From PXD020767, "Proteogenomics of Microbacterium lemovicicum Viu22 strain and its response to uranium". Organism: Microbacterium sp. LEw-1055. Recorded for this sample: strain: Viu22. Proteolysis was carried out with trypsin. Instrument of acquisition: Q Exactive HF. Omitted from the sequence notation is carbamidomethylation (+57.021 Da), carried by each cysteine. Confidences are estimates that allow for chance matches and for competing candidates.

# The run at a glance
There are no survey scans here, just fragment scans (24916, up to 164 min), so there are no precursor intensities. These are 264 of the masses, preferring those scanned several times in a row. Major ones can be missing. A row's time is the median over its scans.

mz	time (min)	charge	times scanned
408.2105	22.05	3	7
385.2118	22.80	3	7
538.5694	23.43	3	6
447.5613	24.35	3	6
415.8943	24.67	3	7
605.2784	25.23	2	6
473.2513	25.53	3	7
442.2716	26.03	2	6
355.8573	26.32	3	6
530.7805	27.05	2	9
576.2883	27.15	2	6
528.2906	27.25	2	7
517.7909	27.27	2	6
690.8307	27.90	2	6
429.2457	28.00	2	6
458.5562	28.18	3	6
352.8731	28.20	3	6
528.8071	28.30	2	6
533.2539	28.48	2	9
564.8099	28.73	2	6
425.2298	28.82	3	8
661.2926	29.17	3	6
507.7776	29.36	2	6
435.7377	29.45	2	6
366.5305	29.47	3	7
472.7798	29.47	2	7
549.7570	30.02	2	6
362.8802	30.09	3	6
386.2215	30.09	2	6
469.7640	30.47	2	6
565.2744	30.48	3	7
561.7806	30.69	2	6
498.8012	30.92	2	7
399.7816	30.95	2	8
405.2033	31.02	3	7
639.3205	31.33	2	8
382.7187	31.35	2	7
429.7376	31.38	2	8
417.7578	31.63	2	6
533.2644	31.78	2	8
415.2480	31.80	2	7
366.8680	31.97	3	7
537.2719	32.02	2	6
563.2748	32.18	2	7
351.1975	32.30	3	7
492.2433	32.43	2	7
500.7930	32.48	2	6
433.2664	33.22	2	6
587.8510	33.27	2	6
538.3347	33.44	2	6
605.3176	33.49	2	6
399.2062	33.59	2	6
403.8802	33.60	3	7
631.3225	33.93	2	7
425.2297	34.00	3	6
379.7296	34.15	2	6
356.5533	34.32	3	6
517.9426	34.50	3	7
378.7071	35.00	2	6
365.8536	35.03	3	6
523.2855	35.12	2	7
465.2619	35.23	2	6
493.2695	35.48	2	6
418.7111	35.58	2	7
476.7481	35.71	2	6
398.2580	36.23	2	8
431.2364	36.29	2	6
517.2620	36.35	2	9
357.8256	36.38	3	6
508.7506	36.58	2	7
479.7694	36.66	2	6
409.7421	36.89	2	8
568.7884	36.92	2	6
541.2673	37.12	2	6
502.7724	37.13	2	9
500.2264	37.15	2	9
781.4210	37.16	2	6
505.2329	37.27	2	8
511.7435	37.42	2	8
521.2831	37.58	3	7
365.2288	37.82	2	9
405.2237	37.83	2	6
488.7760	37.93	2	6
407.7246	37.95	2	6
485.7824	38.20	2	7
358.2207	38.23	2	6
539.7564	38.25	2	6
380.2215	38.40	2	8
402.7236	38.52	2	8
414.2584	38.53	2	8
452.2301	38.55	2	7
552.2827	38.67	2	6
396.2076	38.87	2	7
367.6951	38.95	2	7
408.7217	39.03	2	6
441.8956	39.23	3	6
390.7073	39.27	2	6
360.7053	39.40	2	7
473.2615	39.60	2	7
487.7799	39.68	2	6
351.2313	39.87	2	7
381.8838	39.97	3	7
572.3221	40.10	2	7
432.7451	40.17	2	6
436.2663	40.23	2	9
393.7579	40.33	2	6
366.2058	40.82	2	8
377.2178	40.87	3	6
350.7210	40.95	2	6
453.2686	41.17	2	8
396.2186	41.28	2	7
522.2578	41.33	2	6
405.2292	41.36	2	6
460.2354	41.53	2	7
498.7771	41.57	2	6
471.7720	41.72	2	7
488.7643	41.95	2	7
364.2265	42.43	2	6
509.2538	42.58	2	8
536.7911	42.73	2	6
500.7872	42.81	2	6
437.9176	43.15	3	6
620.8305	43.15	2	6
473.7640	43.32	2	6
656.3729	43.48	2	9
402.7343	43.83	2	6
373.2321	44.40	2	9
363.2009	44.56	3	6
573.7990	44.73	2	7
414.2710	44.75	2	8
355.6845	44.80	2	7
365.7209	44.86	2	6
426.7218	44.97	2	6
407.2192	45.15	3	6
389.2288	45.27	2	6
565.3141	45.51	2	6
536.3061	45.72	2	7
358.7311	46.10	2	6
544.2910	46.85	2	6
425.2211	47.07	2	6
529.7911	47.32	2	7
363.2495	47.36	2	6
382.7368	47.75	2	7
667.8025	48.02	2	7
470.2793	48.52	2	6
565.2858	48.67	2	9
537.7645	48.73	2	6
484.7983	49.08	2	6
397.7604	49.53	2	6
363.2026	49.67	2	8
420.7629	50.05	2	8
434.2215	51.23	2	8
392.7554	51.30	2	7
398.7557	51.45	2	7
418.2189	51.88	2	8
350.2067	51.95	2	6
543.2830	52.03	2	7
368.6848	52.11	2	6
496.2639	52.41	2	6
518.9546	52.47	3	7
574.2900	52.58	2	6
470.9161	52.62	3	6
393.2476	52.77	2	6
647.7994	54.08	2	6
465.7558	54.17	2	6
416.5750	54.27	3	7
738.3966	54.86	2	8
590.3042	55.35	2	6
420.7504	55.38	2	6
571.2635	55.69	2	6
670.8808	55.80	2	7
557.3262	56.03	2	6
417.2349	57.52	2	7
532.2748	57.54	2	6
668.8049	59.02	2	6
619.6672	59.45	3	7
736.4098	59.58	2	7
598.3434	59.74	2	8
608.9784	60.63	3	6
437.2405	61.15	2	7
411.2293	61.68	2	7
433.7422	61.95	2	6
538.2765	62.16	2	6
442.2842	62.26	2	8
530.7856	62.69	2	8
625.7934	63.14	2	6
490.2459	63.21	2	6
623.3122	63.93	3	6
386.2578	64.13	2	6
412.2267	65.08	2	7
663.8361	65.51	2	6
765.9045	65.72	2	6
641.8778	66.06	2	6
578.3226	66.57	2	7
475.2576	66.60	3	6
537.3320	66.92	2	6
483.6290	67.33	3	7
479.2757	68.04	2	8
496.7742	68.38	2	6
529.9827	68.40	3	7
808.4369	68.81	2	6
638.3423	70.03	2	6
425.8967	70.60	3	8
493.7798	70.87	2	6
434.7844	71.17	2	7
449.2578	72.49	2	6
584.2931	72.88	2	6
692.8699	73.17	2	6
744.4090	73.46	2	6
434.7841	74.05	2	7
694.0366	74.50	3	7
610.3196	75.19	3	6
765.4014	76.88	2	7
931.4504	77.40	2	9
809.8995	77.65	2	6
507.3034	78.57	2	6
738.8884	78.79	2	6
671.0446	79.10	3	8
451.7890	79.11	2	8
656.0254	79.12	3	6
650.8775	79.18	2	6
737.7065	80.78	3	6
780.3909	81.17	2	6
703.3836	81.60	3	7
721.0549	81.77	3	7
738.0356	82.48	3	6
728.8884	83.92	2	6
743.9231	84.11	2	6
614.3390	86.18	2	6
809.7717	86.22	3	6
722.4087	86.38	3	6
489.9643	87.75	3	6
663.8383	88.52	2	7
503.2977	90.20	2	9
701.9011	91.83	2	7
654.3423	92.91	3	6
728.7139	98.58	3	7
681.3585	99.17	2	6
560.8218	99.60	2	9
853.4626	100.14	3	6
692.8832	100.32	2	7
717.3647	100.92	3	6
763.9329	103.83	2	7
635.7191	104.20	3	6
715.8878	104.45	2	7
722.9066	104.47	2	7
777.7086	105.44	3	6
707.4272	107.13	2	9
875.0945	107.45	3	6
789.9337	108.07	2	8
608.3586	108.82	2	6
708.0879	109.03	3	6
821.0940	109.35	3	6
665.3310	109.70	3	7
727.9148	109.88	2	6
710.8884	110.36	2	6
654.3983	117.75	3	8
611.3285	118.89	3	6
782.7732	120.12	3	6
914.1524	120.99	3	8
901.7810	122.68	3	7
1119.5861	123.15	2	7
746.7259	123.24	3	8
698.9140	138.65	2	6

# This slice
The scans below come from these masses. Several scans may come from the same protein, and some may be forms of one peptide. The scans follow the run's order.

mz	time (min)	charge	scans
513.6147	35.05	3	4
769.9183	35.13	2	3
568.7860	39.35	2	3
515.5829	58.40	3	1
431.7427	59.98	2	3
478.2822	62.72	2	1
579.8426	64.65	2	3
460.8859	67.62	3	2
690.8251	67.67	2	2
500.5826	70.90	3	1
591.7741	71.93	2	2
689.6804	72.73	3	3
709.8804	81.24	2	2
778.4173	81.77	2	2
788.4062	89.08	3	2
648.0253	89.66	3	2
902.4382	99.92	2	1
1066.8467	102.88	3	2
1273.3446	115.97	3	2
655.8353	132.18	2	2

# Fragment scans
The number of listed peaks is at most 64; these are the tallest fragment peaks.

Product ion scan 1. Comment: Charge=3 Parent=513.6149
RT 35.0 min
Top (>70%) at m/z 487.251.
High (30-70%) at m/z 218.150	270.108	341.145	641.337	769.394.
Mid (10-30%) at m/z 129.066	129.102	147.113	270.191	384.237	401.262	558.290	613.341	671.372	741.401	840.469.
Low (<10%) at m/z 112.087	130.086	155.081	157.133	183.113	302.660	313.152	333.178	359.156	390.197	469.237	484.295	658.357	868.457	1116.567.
Candidate peptides:
1) RLNQEQVLAPGDAK	0.99
Peak assignments: 487.251 (y5) | 270.108 (int PGD) | 769.394 (b6) | 218.150 (y2) | 341.145 (int APGD) | 641.337 (b5) | 840.469 (a7) | 558.290 (y6) | 129.102 (y1-H2O) | 384.237 (b3) | 671.372 (y7) | 147.113 (y1) | 613.341 (a5) | 270.191 (b2) | 741.401 (a6) | 868.457 (b7) | 390.197 (y4) | 130.086 (y1-NH3) | 333.178 (y3) | 469.237 (y5-H2O) | 155.081 (int PG) | 112.087 (Imm-R-NH3)

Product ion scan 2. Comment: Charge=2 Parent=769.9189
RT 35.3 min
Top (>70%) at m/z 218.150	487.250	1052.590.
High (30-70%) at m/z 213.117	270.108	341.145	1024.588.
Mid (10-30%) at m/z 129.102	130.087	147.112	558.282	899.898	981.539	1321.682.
Same neutral mass as scan 1, in a different charge state and at about the same time. The peaks in common include scan 1's y1, y2, y5 and y6.
Candidate peptides:
1) RLNQEQVLAPGDAK	0.90
Peak assignments: 487.250 (y5) | 1052.590 (b9) | 218.150 (y2) | 1024.588 (a9) | 341.145 (int APGD) | 270.108 (int PGD) | 1321.682 (b12) | 130.087 (y1-NH3) | 129.102 (y1-H2O) | 147.112 (y1) | 558.282 (y6) | 981.539 (b8)

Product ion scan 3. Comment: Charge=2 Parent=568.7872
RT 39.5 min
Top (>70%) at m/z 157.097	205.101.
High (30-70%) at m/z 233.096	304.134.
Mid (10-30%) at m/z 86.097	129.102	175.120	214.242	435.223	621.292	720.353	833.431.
Candidate peptides:
1) TMALVGESGSGK	0.90
Peak assignments: 157.097 (int VG) | 205.101 (a2) | 233.096 (b2) | 304.134 (b3) | 720.353 (y8) | 621.292 (y7) | 86.097 (Imm-L/I) | 435.223 (y5) | 833.431 (y9) | 129.102 (y1-H2O)

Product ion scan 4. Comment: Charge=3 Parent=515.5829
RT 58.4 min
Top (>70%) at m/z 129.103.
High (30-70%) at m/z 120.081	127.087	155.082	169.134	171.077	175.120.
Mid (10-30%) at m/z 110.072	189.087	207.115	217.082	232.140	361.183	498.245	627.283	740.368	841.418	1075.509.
Candidate peptides:
1) TDGPVSFTLEHEGR	0.99
Peak assignments: 120.081 (Imm-F) | 155.082 (int GP) | 175.120 (y1) | 127.087 (int GP-CO) | 217.082 (b2) | 189.087 (a2) | 740.368 (y6) | 841.418 (y7) | 232.140 (y2) | 110.072 (Imm-H) | 498.245 (y4) | 627.283 (y5) | 1075.509 (y9) | 361.183 (y3)

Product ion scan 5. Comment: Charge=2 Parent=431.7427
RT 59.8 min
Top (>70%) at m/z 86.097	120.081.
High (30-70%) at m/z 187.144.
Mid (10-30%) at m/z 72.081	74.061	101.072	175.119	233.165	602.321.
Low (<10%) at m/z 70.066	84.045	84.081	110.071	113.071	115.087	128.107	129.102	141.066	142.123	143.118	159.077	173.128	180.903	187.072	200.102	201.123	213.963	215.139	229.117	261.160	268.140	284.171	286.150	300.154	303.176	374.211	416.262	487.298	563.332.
Candidate peptides:
1) FLDLAQR	0.98
Protein: 2-methylcitrate dehydratase (NS220_11020, A0A147EW24, Microbacterium testaceum)
Peak assignments: 120.081 (Imm-F) | 86.097 (Imm-L/I) | 233.165 (a2) | 175.119 (y1) | 602.321 (y5) | 101.072 (Imm-Q) | 201.123 (int LD-CO) | 487.298 (y4) | 286.150 (y2-NH3) | 374.211 (y3) | 303.176 (y2) | 200.102 (int AQ) | 300.154 (int DLA) | 261.160 (b2) | 229.117 (int LD) | 84.045 (Imm-Q-NH3)

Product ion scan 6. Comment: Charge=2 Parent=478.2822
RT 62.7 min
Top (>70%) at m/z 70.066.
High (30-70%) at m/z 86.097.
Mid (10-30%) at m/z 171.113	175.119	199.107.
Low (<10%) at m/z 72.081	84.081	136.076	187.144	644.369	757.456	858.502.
Candidate peptides:
1) TPLAIVDAR	0.90
Peak assignments: 70.066 (Imm-P) | 86.097 (Imm-L/I) | 171.113 (a2) | 175.119 (y1) | 199.107 (b2) | 757.456 (y7) | 644.369 (y6) | 72.081 (Imm-V)

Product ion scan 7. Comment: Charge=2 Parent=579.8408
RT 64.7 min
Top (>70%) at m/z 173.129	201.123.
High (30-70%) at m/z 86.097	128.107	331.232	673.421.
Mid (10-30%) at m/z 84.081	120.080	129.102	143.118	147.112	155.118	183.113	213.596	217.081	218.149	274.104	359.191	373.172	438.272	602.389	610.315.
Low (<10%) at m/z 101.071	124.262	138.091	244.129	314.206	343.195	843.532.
Candidate peptides:
1) VTDGIAATVLAK	0.99
Protein: Cystathionine beta-synthase (RSA3_06375, A0A147F9A3, Microbacterium testaceum)
Peak assignments: 173.129 (a2) | 201.123 (b2) | 86.097 (Imm-L/I) | 673.421 (y7) | 331.232 (y3) | 129.102 (y1-H2O) | 274.104 (int TDG) | 602.389 (y6) | 610.315 (b7-H2O) | 147.112 (y1) | 218.149 (y2) | 84.081 (Imm-K-NH3) | 183.113 (b2-H2O) | 217.081 (int TD) | 373.172 (b4) | 343.195 (int AATV) | 314.206 (y3-NH3) | 843.532 (y9) | 244.129 (int AAT)

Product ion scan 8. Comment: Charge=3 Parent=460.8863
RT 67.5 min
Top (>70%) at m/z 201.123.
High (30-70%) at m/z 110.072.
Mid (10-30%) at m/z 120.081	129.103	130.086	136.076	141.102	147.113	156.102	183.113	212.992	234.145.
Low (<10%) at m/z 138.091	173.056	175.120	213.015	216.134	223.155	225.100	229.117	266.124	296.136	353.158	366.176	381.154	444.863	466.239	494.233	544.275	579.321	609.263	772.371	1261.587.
Candidate peptides:
1) DLDGAHIDYFSK	0.90
Peak assignments: 201.123 (a2) | 110.072 (Imm-H) | 120.081 (Imm-F) | 129.103 (y1-H2O) | 147.113 (y1) | 234.145 (y2) | 130.086 (y1-NH3) | 136.076 (Imm-Y) | 381.154 (int DGAH) | 229.117 (b2) | 544.275 (y4) | 216.134 (y2-H2O) | 609.263 (b6) | 173.056 (int DG) | 266.124 (int GAH) | 366.176 (int HID)

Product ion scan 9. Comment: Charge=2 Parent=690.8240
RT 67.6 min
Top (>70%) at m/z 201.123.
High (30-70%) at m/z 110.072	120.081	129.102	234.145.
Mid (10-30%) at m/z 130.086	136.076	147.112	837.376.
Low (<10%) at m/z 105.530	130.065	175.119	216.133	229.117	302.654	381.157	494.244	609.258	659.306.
Same neutral mass as scan 8, in a different charge state and at about the same time. Recurring here: scan 8's b2, b6, y1 and y2.
Candidate peptides:
1) DLDGAHIDYFSK	0.95
Peak assignments: 201.123 (a2) | 129.102 (y1-H2O) | 120.081 (Imm-F) | 234.145 (y2) | 110.072 (Imm-H) | 147.112 (y1) | 136.076 (Imm-Y) | 130.086 (y1-NH3) | 837.376 (b8) | 229.117 (b2) | 609.258 (b6) | 216.133 (y2-H2O) | 659.306 (y5)

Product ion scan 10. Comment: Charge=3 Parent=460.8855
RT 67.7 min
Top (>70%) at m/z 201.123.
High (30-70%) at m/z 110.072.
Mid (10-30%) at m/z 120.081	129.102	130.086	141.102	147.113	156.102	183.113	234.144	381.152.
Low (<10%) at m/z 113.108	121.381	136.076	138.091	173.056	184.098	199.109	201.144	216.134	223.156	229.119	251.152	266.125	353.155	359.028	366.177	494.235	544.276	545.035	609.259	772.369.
The same neutral mass as scan 9, at another charge and at about the same time. The peaks in common include that scan's b2, b6, y1 and y2.
Candidate peptides:
1) DLDGAHIDYFSK	0.90
Peak assignments: 201.123 (a2) | 110.072 (Imm-H) | 120.081 (Imm-F) | 129.102 (y1-H2O) | 147.113 (y1) | 130.086 (y1-NH3) | 234.144 (y2) | 381.152 (int DGAH) | 136.076 (Imm-Y) | 173.056 (int DG) | 266.125 (int GAH) | 609.259 (b6) | 216.134 (y2-H2O) | 223.156 (int HI-CO) | 544.276 (y4) | 229.119 (b2) | 366.177 (int HID) | 251.152 (int HI)

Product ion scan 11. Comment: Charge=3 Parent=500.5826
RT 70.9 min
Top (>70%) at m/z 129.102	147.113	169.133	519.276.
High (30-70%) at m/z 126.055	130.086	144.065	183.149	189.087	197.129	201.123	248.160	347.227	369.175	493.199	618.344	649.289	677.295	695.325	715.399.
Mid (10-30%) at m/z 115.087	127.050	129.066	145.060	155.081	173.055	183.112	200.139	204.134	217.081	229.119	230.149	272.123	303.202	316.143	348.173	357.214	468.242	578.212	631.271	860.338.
Candidate peptides: unassigned

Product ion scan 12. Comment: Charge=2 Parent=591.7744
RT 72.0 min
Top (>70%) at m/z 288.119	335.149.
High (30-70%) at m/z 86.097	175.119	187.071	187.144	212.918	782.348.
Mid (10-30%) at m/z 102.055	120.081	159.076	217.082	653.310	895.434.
Candidate peptides:
1) GETLEEYWR	0.99
Peak assignments: 288.119 (b3) | 86.097 (Imm-L/I) | 187.071 (b2) | 782.348 (y5) | 175.119 (y1) | 159.076 (a2) | 102.055 (Imm-E) | 653.310 (y4) | 895.434 (y6)

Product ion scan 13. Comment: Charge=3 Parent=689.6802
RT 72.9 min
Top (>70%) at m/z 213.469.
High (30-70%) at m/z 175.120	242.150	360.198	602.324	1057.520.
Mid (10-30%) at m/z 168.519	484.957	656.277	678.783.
Candidate peptides:
1) LQFGGHQELPSGDVLEAGGR	0.90
Peak assignments: 602.324 (y6) | 242.150 (b2) | 360.198 (y4) | 1057.520 (y11) | 175.120 (y1)

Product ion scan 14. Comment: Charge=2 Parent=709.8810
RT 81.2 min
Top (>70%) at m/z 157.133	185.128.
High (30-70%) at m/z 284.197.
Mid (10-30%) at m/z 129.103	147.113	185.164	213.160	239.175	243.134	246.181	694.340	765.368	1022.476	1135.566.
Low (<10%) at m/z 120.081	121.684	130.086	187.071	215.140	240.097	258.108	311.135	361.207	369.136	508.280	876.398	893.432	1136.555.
Candidate peptides:
1) ALVLEQAGEFDVK	0.99
Peak assignments: 185.128 (b2) | 157.133 (a2) | 284.197 (b3) | 185.164 (int LV-CO) | 246.181 (y2) | 1135.566 (y10) | 1022.476 (y9) | 243.134 (int LE) | 765.368 (y7) | 147.113 (y1) | 129.103 (y1-H2O) | 213.160 (int LV) | 694.340 (y6) | 876.398 (y8-NH3) | 258.108 (int EQ) | 508.280 (y4) | 240.097 (int EQ-H2O) | 130.086 (y1-NH3) | 361.207 (y3) | 187.071 (int GE) | 893.432 (y8) | 120.081 (Imm-F) | 215.140 (int LE-CO)

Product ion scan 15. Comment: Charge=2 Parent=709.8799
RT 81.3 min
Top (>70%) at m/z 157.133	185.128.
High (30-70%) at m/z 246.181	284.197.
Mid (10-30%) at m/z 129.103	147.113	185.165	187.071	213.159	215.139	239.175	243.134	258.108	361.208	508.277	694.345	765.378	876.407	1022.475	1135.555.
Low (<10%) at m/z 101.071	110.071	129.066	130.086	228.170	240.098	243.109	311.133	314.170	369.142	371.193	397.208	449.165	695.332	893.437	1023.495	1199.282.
Same precursor as scan 14 and at about the same time. Shared peaks include that scan's y2, y3, y4, y6, y7, y8, y9 and y10.
Candidate peptides:
1) ALVLEQAGEFDVK	0.99
Peak assignments: 185.128 (b2) | 157.133 (a2) | 284.197 (b3) | 246.181 (y2) | 185.165 (int LV-CO) | 765.378 (y7) | 694.345 (y6) | 213.159 (int LV) | 147.113 (y1) | 243.134 (int LE) | 876.407 (y8-NH3) | 508.277 (y4) | 129.103 (y1-H2O) | 1135.555 (y10) | 258.108 (int EQ) | 187.071 (int GE) | 215.139 (int LE-CO) | 1022.475 (y9) | 361.208 (y3) | 240.098 (int EQ-H2O) | 893.437 (y8) | 449.165 (int GEFD) | 101.071 (Imm-Q) | 130.086 (y1-NH3) | 228.170 (y2-H2O) | 129.066 (int AG) | 371.193 (int LEQ)

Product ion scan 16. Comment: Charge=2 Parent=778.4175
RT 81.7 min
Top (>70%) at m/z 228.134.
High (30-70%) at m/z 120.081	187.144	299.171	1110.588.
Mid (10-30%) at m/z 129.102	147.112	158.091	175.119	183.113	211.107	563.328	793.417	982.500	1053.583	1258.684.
Candidate peptides:
1) INAFGFIETPYRK	0.99
Peak assignments: 228.134 (b2) | 299.171 (b3) | 1110.588 (y9) | 120.081 (Imm-F) | 129.102 (y1-H2O) | 211.107 (b2-NH3) | 793.417 (y6) | 563.328 (y4) | 147.112 (y1)

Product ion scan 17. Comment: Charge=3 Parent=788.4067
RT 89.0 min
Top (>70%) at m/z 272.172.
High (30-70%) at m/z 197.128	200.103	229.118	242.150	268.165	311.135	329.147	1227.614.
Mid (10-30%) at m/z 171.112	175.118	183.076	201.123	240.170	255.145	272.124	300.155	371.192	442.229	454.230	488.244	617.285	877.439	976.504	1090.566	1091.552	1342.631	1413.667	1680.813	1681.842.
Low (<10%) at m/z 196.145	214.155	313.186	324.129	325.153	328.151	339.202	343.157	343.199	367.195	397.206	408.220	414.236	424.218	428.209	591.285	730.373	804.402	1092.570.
Candidate peptides:
1) AAVEAQLPGIADHNVFLESEPR	0.99
Peak assignments: 272.172 (y2) | 229.118 (int VE) | 242.150 (b3) | 1227.614 (y10) | 200.103 (int AQ) | 311.135 (int EAQ-H2O) | 329.147 (int EAQ) | 268.165 (int LPG) | 877.439 (y7) | 1090.566 (y9) | 300.155 (int AVE) | 488.244 (y4) | 454.230 (int PGIAD) | 1413.667 (y12) | 1680.813 (y15) | 201.123 (int VE-CO) | 976.504 (y8) | 171.112 (int AV) | 1342.631 (y11) | 255.145 (y2-NH3) | 442.229 (b5) | 371.192 (b4) | 175.118 (y1) | 617.285 (y5) | 339.202 (int QLP) | 324.129 (int ADH) | 730.373 (y6) | 591.285 (int PGIADH) | 214.155 (a3) | 343.199 (a4) | 313.186 (int AQL) | 424.218 (b5-H2O) | 428.209 (int VEAQ) | 414.236 (a5)

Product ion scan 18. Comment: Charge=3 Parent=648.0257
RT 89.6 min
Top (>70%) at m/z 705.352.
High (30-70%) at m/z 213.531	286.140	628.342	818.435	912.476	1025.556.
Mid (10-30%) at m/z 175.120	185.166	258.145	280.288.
Candidate peptides:
1) VLDRLDEALVISEQSVR	0.90
Peak assignments: 705.352 (y6) | 1025.556 (b9) | 818.435 (y7) | 912.476 (b8) | 185.166 (a2) | 175.120 (y1)

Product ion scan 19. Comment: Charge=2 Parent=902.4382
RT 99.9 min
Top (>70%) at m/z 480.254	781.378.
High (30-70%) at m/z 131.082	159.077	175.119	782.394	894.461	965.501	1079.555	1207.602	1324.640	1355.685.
Candidate peptides:
1) SAGSFFQNAIVSDSFAR	0.99
Peak assignments: 781.378 (y7) | 480.254 (y4) | 1079.555 (y10) | 159.077 (b2) | 965.501 (y9) | 894.461 (y8) | 1207.602 (y11) | 175.119 (y1) | 131.082 (a2) | 1324.640 (b13)

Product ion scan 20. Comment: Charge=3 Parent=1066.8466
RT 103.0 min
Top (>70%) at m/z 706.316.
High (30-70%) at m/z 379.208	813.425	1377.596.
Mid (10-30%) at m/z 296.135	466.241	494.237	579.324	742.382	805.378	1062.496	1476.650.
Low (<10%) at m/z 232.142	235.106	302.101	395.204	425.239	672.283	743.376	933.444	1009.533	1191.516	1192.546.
Candidate peptides:
1) TGHVAIYAPVLDDEGAIVGEEEQVPDDFGR	0.99
Peak assignments: 706.316 (y6) | 379.208 (y3) | 813.425 (b8) | 1377.596 (y12) | 494.237 (y4) | 1476.650 (y13) | 579.324 (b6) | 296.135 (b3) | 466.241 (b5) | 805.378 (y7) | 742.382 (b7) | 1062.496 (y9) | 933.444 (y8) | 395.204 (b4) | 232.142 (y2) | 1009.533 (b10) | 425.239 (int PVLD) | 1191.516 (y10) | 235.106 (int YA) | 302.101 (int DEG)

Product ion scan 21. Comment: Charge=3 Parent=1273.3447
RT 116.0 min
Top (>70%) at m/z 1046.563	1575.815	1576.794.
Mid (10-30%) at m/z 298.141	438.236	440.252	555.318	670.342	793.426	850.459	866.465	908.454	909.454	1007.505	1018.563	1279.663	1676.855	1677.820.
Candidate peptides:
1) LSGSSYRVPVPTGSIVDLTIVTPAEGLTVDQVNAAYK	0.60
Peak assignments: 1575.815 (y15) | 1046.563 (b10) | 555.318 (int PTGSIV) | 850.459 (b8) | 1676.855 (y16) | 909.454 (y8 M+1) | 908.454 (y8) | 793.426 (y7) | 1007.505 (y9) | 298.141 (int PAE)

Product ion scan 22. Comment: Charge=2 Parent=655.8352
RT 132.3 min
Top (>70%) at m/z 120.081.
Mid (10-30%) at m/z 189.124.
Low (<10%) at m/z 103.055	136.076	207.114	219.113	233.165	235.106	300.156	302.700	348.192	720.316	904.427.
Candidate peptides:
1) YALEQDLAAFIG	0.75
2) YALEQDLAAFLG	0.10
The sequence fits with Ile and with Leu.
Protein: Thioredoxin (trxA, A0A4Y3QL65, Microbacterium testaceum)
Peak assignments, assuming the first: 120.081 (Imm-F) | 189.124 (y2) | 136.076 (Imm-Y) | 235.106 (b2) | 720.316 (b6) | 904.427 (b8) | 300.156 (int DLA) | 219.113 (int AF) | 348.192 (b3) | 207.114 (a2)

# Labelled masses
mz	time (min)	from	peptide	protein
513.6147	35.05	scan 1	RLNQEQVLAPGDAK	-
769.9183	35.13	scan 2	RLNQEQVLAPGDAK	-
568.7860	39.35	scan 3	TMALVGESGSGK	-
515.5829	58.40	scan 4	TDGPVSFTLEHEGR	-
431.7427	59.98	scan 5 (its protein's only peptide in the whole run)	FLDLAQR	2-methylcitrate dehydratase (A0A147EW24) (rests on one peptide)
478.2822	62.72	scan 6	TPLAIVDAR	-
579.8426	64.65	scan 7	VTDGIAATVLAK	Cystathionine beta-synthase (A0A147F9A3)
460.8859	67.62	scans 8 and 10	DLDGAHIDYFSK	-
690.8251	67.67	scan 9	DLDGAHIDYFSK	-
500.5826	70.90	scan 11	unknown	-
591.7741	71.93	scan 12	GETLEEYWR	-
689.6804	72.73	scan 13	LQFGGHQELPSGDVLEAGGR	-
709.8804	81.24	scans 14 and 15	ALVLEQAGEFDVK	-
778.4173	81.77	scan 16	INAFGFIETPYRK	-
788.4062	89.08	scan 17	AAVEAQLPGIADHNVFLESEPR	-
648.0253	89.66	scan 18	VLDRLDEALVISEQSVR	-
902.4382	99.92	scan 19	SAGSFFQNAIVSDSFAR	-
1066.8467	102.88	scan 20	TGHVAIYAPVLDDEGAIVGEEEQVPDDFGR	-
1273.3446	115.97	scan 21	LSGSSYRVPVPTGSIVDLTIVTPAEGLTVDQVNAAYK (uncertain)	-
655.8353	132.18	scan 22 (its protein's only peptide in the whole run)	YALEQDLAAFIG (I or L uncertain)	trxA (rests on one peptide)